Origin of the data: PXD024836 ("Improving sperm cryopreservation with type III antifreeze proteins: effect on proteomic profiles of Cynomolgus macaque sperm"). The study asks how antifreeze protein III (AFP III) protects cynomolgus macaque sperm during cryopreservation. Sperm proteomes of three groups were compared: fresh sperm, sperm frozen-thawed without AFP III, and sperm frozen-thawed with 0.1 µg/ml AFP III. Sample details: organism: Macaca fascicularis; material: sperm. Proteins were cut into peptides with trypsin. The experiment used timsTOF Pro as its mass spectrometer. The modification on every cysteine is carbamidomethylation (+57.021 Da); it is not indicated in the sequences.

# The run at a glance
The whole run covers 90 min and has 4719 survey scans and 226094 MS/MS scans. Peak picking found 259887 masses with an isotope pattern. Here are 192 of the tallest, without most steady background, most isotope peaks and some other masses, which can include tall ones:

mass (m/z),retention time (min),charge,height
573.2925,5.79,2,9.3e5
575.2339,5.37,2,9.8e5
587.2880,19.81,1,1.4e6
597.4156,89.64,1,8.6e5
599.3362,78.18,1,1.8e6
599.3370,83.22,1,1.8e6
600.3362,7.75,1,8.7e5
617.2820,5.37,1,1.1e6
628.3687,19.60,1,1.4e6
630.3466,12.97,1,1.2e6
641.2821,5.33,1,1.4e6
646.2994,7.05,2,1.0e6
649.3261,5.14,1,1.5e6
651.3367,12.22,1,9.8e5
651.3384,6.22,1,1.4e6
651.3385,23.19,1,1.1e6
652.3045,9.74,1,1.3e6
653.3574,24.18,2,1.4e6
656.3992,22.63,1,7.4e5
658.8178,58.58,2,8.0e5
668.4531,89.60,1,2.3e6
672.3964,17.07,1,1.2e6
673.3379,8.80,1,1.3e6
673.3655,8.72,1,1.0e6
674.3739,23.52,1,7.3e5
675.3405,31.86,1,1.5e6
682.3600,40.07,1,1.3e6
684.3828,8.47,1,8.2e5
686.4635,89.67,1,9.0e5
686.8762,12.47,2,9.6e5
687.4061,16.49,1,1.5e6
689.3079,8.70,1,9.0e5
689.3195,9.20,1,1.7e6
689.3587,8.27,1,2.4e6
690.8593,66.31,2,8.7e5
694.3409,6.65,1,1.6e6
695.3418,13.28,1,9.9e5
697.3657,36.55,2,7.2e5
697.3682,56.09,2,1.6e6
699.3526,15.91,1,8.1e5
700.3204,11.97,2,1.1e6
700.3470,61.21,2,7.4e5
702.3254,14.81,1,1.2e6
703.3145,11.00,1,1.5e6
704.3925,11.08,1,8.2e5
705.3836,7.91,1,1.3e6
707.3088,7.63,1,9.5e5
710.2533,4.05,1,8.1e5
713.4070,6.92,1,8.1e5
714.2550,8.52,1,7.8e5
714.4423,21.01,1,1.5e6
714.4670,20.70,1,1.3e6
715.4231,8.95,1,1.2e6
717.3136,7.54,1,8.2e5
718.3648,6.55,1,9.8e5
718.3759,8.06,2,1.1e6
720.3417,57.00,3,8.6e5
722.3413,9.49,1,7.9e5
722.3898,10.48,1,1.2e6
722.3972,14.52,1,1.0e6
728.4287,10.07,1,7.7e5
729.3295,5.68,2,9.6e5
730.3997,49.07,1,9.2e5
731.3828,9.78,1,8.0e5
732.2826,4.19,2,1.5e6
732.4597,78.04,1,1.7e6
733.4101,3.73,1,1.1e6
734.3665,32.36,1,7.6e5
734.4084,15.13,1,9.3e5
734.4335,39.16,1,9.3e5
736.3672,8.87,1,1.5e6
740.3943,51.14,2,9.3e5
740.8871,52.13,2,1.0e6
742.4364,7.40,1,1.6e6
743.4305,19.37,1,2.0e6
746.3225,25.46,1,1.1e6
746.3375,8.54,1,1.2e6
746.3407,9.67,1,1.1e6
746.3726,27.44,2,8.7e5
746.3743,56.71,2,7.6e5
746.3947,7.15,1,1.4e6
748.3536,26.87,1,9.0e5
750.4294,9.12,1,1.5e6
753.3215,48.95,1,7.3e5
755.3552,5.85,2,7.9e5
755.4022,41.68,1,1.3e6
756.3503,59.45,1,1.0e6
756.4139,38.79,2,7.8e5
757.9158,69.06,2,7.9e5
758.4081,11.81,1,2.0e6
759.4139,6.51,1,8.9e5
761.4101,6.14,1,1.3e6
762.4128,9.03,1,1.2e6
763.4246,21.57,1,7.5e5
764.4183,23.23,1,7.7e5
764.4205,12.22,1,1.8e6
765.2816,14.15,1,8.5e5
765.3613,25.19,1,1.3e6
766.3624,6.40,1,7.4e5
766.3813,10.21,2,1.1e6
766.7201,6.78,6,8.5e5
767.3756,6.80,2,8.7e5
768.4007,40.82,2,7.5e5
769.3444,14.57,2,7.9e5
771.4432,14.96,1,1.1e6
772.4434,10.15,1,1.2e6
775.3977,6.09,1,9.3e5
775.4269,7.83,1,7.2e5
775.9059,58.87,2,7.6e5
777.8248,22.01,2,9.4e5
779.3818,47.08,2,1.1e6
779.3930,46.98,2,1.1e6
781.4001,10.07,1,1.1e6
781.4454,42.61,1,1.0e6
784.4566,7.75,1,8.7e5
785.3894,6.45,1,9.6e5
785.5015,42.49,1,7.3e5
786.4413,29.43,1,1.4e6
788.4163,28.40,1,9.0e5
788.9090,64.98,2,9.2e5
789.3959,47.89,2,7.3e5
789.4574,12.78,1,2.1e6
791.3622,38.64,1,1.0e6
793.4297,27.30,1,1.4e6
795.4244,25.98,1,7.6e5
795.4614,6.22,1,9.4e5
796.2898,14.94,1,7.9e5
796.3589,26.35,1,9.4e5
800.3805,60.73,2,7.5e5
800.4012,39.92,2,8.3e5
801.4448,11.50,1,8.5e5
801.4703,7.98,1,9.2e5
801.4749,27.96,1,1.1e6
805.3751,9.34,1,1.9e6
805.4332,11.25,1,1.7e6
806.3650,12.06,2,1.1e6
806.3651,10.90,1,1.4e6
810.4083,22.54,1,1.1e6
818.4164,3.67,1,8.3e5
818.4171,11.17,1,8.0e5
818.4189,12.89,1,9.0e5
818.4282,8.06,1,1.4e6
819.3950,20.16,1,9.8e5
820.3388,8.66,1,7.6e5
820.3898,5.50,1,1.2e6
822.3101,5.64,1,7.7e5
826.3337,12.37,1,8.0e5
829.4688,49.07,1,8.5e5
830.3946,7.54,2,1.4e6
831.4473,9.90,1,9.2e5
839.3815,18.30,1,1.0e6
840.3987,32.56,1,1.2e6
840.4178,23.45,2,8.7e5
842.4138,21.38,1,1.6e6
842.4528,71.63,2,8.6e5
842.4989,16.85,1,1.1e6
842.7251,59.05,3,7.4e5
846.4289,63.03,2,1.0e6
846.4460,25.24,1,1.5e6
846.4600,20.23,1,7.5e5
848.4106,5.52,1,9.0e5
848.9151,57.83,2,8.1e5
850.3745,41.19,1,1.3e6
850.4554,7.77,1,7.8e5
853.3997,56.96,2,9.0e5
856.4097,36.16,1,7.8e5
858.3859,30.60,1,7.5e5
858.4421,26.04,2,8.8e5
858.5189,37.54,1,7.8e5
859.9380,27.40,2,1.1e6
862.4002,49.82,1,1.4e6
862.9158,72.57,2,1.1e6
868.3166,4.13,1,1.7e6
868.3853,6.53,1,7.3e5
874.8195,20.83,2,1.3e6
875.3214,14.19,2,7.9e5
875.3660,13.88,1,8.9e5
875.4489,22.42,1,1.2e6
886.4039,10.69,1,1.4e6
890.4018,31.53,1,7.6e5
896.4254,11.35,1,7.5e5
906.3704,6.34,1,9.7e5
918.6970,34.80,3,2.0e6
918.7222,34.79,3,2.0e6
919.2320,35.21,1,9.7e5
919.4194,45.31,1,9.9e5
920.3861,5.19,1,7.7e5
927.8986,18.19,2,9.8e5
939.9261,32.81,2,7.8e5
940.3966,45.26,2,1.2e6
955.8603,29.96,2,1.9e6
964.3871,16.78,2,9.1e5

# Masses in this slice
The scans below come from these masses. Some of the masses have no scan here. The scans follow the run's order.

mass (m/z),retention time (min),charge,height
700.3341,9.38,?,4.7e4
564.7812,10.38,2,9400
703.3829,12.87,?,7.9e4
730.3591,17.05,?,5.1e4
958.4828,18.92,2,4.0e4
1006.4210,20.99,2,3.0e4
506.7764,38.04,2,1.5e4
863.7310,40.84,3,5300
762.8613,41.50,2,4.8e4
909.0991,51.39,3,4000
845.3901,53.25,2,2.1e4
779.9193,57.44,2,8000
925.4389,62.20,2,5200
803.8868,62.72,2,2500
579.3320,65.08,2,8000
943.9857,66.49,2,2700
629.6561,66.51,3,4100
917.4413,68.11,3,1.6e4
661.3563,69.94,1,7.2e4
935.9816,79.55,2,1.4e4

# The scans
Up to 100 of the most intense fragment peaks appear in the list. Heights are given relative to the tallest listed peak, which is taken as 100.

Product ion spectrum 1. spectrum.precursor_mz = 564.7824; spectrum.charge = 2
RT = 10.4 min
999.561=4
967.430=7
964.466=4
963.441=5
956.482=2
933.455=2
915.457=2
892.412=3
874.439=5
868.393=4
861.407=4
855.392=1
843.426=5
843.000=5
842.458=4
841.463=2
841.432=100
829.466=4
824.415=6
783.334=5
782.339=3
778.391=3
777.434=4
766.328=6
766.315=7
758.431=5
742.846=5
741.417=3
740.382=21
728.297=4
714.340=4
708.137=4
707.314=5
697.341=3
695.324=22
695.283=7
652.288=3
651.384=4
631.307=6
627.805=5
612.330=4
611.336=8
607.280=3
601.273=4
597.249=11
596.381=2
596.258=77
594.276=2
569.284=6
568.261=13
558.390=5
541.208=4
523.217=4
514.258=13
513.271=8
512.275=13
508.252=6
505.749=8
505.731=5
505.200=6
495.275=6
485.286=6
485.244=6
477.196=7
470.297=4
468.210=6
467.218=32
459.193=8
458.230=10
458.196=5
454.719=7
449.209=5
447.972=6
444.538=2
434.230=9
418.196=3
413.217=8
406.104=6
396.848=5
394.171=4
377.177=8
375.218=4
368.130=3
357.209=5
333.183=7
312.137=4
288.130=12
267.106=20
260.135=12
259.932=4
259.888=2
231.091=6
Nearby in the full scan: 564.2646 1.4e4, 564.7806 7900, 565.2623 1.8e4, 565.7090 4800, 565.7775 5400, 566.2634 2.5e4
Best candidate: TWTEVHEVK - near certain, 98%
Interpreted peaks:
  260.135 a2
  288.130 b2
  357.209 y3-H2O
  375.218 y3
  467.218 int. TEVH
  512.275 y4
  514.258 y8^2+
  611.336 y5
  740.382 y6
  841.432 y7

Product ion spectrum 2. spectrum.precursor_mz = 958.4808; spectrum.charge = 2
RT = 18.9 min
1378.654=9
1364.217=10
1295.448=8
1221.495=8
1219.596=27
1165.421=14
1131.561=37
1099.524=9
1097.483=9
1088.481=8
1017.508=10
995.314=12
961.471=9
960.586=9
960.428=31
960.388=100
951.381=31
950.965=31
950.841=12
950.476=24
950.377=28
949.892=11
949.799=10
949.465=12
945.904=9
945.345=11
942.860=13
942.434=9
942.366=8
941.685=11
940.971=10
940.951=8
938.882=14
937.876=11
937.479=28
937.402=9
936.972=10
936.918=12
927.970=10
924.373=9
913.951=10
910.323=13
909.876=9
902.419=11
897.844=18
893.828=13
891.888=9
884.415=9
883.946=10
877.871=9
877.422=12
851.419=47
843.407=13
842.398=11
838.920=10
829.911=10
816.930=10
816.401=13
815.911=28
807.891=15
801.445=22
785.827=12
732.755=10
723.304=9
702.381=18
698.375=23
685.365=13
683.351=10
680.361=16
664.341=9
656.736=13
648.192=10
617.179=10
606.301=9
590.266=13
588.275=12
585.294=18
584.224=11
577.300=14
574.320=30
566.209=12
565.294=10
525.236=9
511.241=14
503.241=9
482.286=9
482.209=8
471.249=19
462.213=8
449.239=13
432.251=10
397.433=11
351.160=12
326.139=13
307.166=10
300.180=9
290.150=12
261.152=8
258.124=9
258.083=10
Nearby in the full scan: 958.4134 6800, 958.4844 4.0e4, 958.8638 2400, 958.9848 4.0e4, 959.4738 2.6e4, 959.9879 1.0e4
Best candidate: TIAQGNLSNTDVQAAK(carb)NK - toss-up, 60% or TIAQGNLSNTDVQAAKNK(carb) - long shot, 30%
Interpreted peaks (best match):
  261.152 y2
  432.251 y3
  471.249 b5
  574.320 y5
  585.294 b6
  680.361 b7-H2O
  698.375 b7
  702.381 y6
  801.445 y7
  851.419 y16^2+
  1131.561 y10

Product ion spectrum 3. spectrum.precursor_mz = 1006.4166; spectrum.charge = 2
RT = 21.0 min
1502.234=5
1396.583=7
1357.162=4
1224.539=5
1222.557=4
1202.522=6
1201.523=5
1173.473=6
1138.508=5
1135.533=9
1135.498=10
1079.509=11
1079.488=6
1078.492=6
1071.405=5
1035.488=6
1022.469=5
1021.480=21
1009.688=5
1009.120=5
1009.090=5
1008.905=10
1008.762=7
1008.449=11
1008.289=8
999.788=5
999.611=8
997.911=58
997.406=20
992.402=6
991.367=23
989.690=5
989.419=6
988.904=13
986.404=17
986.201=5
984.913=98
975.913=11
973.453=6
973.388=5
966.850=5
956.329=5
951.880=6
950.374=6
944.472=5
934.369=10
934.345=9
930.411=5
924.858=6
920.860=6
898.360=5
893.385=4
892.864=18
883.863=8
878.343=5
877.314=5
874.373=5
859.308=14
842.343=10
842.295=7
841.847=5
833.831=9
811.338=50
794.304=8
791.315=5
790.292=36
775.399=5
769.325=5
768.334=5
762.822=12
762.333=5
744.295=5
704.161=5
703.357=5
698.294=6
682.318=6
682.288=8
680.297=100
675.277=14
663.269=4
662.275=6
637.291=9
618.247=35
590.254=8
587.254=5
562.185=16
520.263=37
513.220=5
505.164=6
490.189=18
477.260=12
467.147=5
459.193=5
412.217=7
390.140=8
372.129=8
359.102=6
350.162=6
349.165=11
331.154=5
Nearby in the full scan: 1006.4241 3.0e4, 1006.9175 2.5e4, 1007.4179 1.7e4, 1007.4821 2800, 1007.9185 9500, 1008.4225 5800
Best candidate: IDTCQGDSGGPLMCK(carb)DSK - very likely, 90%
Interpreted peaks:
  331.154 y3-H2O
  349.165 y3
  372.129 int. TCQ-H2O
  390.140 int. TCQ
  490.189 b4
  505.164 int. DTCQ
  520.263 y4
  590.254 a5
  618.247 b5
  662.275 y5-H2O
  663.269 y5-NH3
  675.277 b6
  680.297 y5
  790.292 b7
  794.304 y6-NH3
  811.338 y6
  841.847 y15^2+
  842.343 y15^2+ 13C
  859.308 b8-H2O
  877.314 b8
  883.863 y16-NH3^2+
  924.858 b17-NH3^2+
  934.369 b9
  991.367 b10
  997.406 p-H2O^2+
  997.911 p-NH3^2+
  1021.480 y8
  1071.405 b11-NH3
  1078.492 y9
  1079.488 y9 13C
  1135.533 y10
  1201.523 b12
  1202.522 b12 13C
  1222.557 y11

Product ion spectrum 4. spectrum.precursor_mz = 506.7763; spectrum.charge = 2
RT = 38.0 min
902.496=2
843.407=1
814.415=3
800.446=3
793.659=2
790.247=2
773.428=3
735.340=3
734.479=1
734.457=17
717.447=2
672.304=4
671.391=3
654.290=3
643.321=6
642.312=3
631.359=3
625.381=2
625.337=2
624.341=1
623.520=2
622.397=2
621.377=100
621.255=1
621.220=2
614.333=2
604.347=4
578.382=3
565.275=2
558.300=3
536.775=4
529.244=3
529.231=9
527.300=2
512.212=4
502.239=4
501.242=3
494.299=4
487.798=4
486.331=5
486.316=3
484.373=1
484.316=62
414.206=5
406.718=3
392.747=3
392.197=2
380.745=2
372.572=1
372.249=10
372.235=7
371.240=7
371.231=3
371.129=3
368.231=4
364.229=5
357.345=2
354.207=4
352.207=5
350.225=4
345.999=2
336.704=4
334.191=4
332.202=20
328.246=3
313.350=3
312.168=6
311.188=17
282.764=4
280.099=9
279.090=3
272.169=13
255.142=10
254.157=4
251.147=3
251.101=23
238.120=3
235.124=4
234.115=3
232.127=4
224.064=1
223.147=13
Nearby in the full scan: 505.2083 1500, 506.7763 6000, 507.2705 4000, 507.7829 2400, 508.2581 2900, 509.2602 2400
Best candidate: DYIHIVPR - near certain, 99%
Interpreted peaks:
  251.101 a2
  251.147 int. IH
  254.157 y2-H2O
  255.142 y2-NH3
  272.169 y2
  279.090 b2
  311.188 y5^2+
  354.207 y3-NH3
  364.229 int. IHI
  371.240 y3
  414.206 int. YIH
  484.316 y4
  501.242 a4
  529.244 b4
  604.347 y5-NH3
  621.377 y5
  642.312 b5
  717.447 y6-NH3
  734.457 y6

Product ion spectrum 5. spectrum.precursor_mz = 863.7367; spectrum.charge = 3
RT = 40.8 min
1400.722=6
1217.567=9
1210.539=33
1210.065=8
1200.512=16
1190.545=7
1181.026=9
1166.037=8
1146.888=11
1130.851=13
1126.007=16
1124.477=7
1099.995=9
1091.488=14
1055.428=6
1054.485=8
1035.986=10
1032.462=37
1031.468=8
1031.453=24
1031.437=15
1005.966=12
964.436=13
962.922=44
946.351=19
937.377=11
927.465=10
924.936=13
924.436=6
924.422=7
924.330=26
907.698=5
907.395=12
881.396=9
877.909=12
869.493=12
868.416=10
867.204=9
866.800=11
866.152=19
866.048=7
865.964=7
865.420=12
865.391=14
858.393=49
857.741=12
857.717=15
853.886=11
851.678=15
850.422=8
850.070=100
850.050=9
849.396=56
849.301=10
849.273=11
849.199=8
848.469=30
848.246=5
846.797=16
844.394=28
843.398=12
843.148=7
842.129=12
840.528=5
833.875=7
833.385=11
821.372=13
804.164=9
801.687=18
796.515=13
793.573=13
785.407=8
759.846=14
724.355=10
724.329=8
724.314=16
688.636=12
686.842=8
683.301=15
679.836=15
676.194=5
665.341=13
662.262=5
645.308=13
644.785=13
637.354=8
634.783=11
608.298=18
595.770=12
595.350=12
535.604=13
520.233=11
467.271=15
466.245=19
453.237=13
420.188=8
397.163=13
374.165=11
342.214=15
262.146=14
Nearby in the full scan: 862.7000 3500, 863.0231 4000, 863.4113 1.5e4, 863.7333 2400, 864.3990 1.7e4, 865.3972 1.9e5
Best candidate: AVK(carb)WHYNEQSLHESLFGEESR - likely, 70% or (carb)-AVKWHYNEQSLHESLFGEESR - long shot, 20%
Interpreted peaks (best match):
  262.146 y2
  342.214 b3
  374.165 y3-NH3
  520.233 y4
  595.770 y10^2+
  634.783 b10-H2O^2+
  637.354 a5
  665.341 b5
  686.842 y12-H2O^2+
  724.329 y6
  759.846 y13^2+
  833.385 b13^2+
  857.741 p-H2O^3+
  881.396 y15^2+
  907.395 y8-NH3
  924.436 y8
  924.936 b15-NH3^2+
  962.922 y16^2+
  1031.468 y17^2+
  1054.485 b8-NH3
  1091.488 b18-NH3^2+
  1099.995 b18^2+
  1124.477 y18^2+
  1190.545 y10
  1210.065 y19^2+

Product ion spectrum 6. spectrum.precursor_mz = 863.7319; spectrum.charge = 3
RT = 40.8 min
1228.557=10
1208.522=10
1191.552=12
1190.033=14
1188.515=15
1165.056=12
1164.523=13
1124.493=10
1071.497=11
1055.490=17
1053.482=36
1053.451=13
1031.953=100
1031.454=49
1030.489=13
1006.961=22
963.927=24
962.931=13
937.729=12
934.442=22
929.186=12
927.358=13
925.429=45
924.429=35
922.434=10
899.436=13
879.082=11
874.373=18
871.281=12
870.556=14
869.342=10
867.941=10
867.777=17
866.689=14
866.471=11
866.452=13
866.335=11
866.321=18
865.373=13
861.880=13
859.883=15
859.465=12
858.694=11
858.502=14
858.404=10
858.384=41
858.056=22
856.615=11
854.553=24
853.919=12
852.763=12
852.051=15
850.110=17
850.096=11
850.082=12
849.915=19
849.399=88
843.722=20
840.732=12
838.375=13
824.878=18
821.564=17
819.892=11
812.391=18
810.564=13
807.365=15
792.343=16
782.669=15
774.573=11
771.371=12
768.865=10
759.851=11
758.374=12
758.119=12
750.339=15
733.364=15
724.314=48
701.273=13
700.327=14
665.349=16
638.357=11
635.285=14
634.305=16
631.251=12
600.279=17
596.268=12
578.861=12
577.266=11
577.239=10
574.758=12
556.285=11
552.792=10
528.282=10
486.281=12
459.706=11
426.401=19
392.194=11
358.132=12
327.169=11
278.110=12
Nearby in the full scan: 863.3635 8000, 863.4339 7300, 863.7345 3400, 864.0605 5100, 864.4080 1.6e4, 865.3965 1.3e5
Best candidate: (carb)-AVKWHYNEQSLHESLFGEESR - toss-up, 50% or AVK(carb)WHYNEQSLHESLFGEESR - long shot, 30%
Interpreted peaks (best match):
  528.282 b4
  577.266 y5
  600.279 b9^2+
  635.285 b10-NH3^2+
  665.349 b5
  700.327 b11^2+
  724.314 y6
  759.851 y13^2+
  768.865 b12^2+
  824.878 b13-NH3^2+
  858.056 p-NH3^3+
  858.384 p-NH3^3+ 13C
  924.429 y8
  925.429 b7-NH3
  962.931 y16^2+
  1006.961 b16^2+
  1031.454 y17^2+
  1031.953 y17^2+ 13C
  1053.482 y9
  1071.497 b8
  1124.493 y18^2+
  1164.523 b19^2+

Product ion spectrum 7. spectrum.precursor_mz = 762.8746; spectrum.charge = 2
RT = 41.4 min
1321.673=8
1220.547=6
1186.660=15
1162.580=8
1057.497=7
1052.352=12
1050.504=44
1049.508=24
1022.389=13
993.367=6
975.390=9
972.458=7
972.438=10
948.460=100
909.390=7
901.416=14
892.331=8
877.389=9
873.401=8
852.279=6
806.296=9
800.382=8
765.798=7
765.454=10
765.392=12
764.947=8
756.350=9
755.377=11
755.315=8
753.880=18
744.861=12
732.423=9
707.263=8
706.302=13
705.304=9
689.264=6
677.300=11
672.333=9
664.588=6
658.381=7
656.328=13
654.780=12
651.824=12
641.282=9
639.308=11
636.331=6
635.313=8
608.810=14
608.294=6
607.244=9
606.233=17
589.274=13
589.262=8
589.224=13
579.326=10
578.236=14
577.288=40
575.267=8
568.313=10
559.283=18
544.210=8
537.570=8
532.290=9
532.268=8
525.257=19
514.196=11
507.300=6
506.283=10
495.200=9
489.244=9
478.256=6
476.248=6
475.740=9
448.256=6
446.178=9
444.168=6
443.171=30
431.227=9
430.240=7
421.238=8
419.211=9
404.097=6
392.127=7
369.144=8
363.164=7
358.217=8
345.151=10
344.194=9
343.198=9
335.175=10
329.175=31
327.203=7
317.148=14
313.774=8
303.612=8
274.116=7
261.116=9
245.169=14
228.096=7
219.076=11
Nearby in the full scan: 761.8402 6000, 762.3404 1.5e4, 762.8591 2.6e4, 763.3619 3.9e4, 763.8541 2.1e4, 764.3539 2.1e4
Best candidate: unassigned

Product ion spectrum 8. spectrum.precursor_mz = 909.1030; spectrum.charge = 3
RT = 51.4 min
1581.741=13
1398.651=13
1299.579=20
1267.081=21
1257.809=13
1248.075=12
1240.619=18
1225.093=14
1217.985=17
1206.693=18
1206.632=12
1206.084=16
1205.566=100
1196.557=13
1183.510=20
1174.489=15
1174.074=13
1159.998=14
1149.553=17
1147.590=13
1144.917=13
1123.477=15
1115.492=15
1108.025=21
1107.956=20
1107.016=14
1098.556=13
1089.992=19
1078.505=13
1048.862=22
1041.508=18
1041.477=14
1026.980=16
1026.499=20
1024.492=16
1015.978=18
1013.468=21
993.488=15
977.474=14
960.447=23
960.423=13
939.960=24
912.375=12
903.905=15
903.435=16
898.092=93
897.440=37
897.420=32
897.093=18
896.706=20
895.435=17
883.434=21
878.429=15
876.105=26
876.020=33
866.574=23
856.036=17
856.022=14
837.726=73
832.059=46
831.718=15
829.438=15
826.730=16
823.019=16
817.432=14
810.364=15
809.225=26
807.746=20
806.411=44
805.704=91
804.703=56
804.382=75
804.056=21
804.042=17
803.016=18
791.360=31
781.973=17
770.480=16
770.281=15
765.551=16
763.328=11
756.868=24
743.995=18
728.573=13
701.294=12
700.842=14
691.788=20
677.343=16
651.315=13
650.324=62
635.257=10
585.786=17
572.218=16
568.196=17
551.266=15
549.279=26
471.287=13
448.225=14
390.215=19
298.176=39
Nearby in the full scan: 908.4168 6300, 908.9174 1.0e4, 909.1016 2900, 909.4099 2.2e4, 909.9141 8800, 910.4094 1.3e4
Best candidate: LTTPTYGDLN(deam)HLVSATM(ox)SGVTTCLR - long shot, 35% or LTTPTYGDLNHLVSATM(ox)SGVTTCLR via the M+1 peak - long shot, 20%
Interpreted peaks (best match):
  298.176 b3-H2O
  448.225 y3
  549.279 y4
  650.324 y5
  677.343 b6
  804.042 y22^3+
  806.411 y7
  837.726 y23^3+
  903.435 p-NH3^3+
  960.447 b18^2+
  1015.978 y19-H2O^2+
  1196.557 b11-H2O
  1205.566 y22^2+
  1267.081 b24-H2O^2+
  1299.579 y12
  1398.651 y13

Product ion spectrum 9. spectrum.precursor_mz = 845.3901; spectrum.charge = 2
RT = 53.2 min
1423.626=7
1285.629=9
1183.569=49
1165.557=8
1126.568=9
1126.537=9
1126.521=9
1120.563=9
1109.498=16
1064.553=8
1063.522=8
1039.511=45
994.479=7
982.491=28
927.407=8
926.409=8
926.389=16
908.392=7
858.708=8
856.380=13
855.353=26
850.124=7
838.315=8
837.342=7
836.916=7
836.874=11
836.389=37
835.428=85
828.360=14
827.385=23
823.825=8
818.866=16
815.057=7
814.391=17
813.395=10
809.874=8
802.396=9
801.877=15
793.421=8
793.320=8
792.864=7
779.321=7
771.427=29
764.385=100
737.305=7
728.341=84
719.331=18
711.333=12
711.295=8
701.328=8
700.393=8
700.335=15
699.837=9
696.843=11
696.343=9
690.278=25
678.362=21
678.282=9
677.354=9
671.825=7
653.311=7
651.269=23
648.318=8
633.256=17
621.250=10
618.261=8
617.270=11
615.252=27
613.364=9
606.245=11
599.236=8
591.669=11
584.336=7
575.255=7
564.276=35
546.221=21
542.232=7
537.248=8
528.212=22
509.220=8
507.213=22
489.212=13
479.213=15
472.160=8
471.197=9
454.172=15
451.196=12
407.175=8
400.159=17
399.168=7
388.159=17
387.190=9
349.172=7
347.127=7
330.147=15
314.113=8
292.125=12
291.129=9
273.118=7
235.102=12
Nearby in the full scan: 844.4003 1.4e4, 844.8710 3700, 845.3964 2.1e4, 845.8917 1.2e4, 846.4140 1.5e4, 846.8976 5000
Best candidate: SFGGGTGSGFASLLM(ox)ER - near certain, 99%
Interpreted peaks:
  235.102 b2
  273.118 int. GGGT
  292.125 b3
  388.159 b5-H2O
  451.196 y3
  489.212 b6-H2O
  507.213 b6
  546.221 b7-H2O
  564.276 y4
  613.364 y5-CH4SO
  633.256 b8-H2O
  651.269 b8
  677.354 y5
  690.278 b9-H2O
  696.343 y15-CH4SO^2+
  696.843 y15-CH4SO^2+ 13C
  699.837 y14^2+
  700.335 y14^2+ 13C
  700.393 y6-CH4SO
  719.331 y15-H2O^2+
  728.341 y15^2+
  764.385 y6
  771.427 y7-CH4SO
  792.864 y16-H2O^2+
  801.877 y16^2+
  813.395 p-CH4SO^2+
  835.428 y7
  836.389 p-H2O^2+
  836.874 p-NH3^2+
  837.342 b10-H2O
  855.353 b10
  908.392 b11-H2O
  926.409 b11
  927.407 b11 13C
  982.491 y8
  1039.511 y9
  1126.521 b13
  1126.568 y10
  1165.557 y11-H2O
  1183.569 y11

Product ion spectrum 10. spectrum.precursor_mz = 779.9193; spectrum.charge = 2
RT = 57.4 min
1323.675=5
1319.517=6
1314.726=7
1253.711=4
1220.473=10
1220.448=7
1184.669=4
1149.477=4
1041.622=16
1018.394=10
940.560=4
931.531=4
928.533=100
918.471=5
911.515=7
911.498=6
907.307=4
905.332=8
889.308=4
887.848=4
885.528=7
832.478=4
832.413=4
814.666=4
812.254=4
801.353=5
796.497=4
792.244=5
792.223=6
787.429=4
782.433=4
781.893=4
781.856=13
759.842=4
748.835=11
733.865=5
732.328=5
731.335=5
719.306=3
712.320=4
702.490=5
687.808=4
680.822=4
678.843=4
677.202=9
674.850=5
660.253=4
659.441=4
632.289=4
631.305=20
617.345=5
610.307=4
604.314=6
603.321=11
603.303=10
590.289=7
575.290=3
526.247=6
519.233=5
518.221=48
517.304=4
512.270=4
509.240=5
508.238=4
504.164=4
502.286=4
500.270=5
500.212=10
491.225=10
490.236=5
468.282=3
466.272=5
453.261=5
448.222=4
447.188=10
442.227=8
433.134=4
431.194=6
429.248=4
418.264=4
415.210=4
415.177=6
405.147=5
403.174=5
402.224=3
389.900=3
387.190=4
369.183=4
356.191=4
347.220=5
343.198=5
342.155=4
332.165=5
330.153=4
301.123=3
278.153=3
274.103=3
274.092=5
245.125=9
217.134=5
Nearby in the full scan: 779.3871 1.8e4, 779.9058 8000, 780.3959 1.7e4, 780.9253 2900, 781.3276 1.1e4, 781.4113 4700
Best candidate: MISDAIPELK(carb)ASIK - toss-up, 40%
Interpreted peaks:
  217.134 a2
  245.125 b2
  274.103 int. SDA
  332.165 b3
  347.220 y3
  418.264 y4
  447.188 b4
  500.212 b5-H2O
  518.221 b5
  631.305 b6
  911.515 y8-NH3
  928.533 y8
  1041.622 y9
  1314.726 y12

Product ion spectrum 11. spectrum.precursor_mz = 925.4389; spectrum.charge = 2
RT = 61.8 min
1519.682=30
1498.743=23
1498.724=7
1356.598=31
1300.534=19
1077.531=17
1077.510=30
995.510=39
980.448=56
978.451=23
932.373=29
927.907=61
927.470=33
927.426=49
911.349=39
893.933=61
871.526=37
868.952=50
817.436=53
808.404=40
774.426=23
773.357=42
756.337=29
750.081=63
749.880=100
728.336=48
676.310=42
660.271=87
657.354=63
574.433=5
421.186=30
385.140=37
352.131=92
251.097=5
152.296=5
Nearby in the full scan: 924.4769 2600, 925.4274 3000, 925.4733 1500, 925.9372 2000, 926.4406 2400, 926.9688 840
Best candidate: M(ox)GFPPNIVESAAENMVK - very likely, 90%
Interpreted peaks:
  352.131 b3
  660.271 b6
  749.880 y14^2+
  756.337 b7-NH3
  773.357 b7
  978.451 y9
  1077.531 y10
  1498.743 y14

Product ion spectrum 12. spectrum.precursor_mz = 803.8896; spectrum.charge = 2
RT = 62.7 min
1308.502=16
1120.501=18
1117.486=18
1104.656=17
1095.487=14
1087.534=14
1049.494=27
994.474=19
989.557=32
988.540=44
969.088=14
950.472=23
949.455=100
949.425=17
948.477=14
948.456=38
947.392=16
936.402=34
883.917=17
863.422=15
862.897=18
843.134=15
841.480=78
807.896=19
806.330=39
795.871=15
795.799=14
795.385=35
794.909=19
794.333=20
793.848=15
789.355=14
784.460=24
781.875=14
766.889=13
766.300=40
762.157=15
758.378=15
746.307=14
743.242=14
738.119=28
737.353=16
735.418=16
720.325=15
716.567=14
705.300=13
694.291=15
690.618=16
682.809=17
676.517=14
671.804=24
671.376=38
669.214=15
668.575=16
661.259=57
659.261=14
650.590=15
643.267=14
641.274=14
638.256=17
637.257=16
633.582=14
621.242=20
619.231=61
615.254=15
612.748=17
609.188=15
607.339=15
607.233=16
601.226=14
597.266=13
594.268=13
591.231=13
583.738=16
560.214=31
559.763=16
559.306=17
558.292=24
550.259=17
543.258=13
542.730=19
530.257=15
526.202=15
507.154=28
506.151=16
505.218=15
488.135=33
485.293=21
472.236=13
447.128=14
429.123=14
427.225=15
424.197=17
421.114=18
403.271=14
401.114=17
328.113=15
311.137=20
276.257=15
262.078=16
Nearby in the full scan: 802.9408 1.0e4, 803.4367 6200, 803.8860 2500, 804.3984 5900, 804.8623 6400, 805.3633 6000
Best candidate: TCDELFGIINPATR - very likely, 90%
Interpreted peaks:
  427.225 y4-NH3
  488.135 b4-H2O
  506.151 b4
  558.292 y5
  601.226 b5-H2O
  619.231 b5
  671.376 y6
  766.300 b6
  784.460 y7
  795.385 p-NH3^2+
  841.480 y8
  936.402 b8
  988.540 y9
  1049.494 b9

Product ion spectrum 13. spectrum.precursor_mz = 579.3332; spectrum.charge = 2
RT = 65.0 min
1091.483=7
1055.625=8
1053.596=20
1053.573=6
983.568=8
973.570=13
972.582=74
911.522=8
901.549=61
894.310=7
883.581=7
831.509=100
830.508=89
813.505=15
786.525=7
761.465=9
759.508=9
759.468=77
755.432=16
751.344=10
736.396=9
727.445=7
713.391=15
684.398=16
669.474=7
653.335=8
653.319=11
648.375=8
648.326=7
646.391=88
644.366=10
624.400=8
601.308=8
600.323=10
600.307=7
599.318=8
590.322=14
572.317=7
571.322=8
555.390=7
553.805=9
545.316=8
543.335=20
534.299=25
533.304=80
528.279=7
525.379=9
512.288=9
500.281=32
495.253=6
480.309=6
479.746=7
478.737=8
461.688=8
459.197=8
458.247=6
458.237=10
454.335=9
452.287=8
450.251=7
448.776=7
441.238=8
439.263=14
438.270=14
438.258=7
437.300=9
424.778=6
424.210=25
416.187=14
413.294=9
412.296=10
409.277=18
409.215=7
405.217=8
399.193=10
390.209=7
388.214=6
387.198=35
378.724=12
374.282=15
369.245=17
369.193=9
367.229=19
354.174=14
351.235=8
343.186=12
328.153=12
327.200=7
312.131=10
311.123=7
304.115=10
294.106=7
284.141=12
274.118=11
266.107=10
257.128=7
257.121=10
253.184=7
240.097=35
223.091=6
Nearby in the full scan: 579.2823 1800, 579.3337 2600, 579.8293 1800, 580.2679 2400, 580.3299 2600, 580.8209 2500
Best candidate: NAAAALLCLLK - near certain, 99%
Interpreted peaks:
  240.097 b3-NH3
  257.121 b3
  327.200 int. AAAL
  328.153 b4
  369.245 int. AALL
  399.193 b5
  458.237 int. ALLC
  495.253 b6-NH3
  512.288 b6
  533.304 y4
  646.391 y5
  759.468 y6
  830.508 y7
  901.549 y8
  972.582 y9

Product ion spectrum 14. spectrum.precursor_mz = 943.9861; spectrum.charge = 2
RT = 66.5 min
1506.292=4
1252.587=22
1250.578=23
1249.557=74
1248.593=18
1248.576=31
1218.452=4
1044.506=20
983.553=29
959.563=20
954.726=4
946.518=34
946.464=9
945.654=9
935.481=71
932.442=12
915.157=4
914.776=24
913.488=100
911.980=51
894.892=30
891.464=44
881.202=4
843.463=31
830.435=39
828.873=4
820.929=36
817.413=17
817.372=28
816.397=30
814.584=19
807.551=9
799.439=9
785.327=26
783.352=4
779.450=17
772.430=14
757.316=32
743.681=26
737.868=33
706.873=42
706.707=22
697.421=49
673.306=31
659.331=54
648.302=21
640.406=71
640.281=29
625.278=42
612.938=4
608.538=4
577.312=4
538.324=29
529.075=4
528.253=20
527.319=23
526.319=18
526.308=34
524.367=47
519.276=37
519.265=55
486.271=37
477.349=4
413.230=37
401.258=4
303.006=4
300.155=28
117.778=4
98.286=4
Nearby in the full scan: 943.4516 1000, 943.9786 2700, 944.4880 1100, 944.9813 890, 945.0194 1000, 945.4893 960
Best candidate: DLAILLGM(ox)LDPAEKDEK - very likely, 90%
Interpreted peaks:
  300.155 b3
  413.230 b4
  519.276 y4
  526.319 b5
  737.868 y13^2+
  816.397 y7
  820.929 y15-H2O^2+
  843.463 b8
  935.481 p-NH3^2+
  1044.506 y9
  1248.576 y11

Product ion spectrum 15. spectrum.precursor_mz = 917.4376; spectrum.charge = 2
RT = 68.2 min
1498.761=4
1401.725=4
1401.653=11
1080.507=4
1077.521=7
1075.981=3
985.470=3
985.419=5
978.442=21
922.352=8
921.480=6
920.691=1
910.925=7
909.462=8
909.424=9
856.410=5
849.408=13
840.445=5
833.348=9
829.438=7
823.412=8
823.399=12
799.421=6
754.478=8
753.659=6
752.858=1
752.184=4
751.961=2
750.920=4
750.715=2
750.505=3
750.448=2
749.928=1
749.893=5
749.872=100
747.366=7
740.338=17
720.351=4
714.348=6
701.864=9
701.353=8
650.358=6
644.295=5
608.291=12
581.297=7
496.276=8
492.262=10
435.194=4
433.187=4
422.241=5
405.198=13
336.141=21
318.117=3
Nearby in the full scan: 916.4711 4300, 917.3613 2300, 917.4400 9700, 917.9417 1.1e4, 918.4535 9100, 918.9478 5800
Against scan 11, this peptide measures about 16.00 Da lighter. Shared peaks include scan 11's y9, y10, y14 and y14^2+.
Best candidate: MGFPPNIVESAAENMVK - very likely, 90%
Interpreted peaks:
  336.141 b3
  422.241 int. PPNI
  433.187 b4
  644.295 b6
  701.353 y13^2+
  740.338 b7-NH3
  749.872 y14^2+
  823.412 y15^2+
  849.408 y8
  978.442 y9
  985.470 b9
  1077.521 y10
  1401.725 y13
  1498.761 y14

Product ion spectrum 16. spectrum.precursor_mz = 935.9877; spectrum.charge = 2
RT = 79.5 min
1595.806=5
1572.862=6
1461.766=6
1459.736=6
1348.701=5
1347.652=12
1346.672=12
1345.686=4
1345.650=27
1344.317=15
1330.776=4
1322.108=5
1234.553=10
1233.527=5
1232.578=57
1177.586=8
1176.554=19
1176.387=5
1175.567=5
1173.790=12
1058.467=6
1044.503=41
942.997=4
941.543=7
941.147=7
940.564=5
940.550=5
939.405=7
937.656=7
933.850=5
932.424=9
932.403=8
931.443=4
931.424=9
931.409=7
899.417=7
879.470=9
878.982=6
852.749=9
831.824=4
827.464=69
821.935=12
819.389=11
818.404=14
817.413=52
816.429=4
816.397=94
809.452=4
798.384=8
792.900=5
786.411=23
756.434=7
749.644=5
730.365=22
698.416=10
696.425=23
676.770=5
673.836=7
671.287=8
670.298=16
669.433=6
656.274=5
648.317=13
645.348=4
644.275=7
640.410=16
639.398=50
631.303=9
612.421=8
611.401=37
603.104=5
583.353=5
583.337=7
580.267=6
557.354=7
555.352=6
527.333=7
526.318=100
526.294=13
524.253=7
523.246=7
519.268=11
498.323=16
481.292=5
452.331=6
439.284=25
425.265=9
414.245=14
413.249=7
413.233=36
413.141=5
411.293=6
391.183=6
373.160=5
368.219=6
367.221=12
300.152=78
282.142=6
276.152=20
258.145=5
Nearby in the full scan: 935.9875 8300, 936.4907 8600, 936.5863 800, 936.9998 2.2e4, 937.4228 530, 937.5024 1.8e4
Against scan 14, the neutral mass is about 16.00 Da lighter. Shared peaks include that scan's b3, b4, b5, y4, y7 and y9. Moved by the same mass: that scan's b8 to 827.464, y11 to 1232.578.
Best candidate: DLAILLGMLDPAEKDEK - near certain, 99%
Interpreted peaks:
  258.145 y2-H2O
  276.152 y2
  282.142 b3-H2O
  300.152 b3
  391.183 y3
  411.293 int. LAIL
  413.233 b4
  498.323 a5
  519.268 y4
  526.318 b5
  631.303 y5-NH3
  639.398 b6
  648.317 y5
  670.298 int. PAEKDE
  696.425 b7
  786.411 y14^2+
  798.384 y7-H2O
  809.452 b8-H2O
  816.397 y7
  821.935 y15^2+
  827.464 b8
  931.443 y8
  940.550 b9
  1044.503 y9
  1175.567 y10
  1232.578 y11
  1345.650 y12
  1595.806 b15

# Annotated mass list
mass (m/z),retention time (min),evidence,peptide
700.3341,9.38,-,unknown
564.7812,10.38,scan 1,TWTEVHEVK
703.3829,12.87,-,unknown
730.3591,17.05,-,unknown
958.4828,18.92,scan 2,TIAQGNLSNTDVQAAK(carb)NK (site uncertain)
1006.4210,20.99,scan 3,IDTCQGDSGGPLMCK(carb)DSK
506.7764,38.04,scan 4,DYIHIVPR
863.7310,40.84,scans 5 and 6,AVK(carb)WHYNEQSLHESLFGEESR (site uncertain)
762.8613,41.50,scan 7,unknown
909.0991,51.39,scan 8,LTTPTYGDLN(deam)HLVSATM(ox)SGVTTCLR (only a guess)
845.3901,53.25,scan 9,SFGGGTGSGFASLLM(ox)ER
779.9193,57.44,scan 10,MISDAIPELK(carb)ASIK (only a guess)
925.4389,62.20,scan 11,M(ox)GFPPNIVESAAENMVK
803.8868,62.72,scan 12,TCDELFGIINPATR
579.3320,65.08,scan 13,NAAAALLCLLK
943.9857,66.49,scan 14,DLAILLGM(ox)LDPAEKDEK
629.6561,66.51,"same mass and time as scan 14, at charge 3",DLAILLGM(ox)LDPAEKDEK
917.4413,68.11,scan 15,MGFPPNIVESAAENMVK
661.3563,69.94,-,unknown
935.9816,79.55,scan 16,DLAILLGMLDPAEKDEK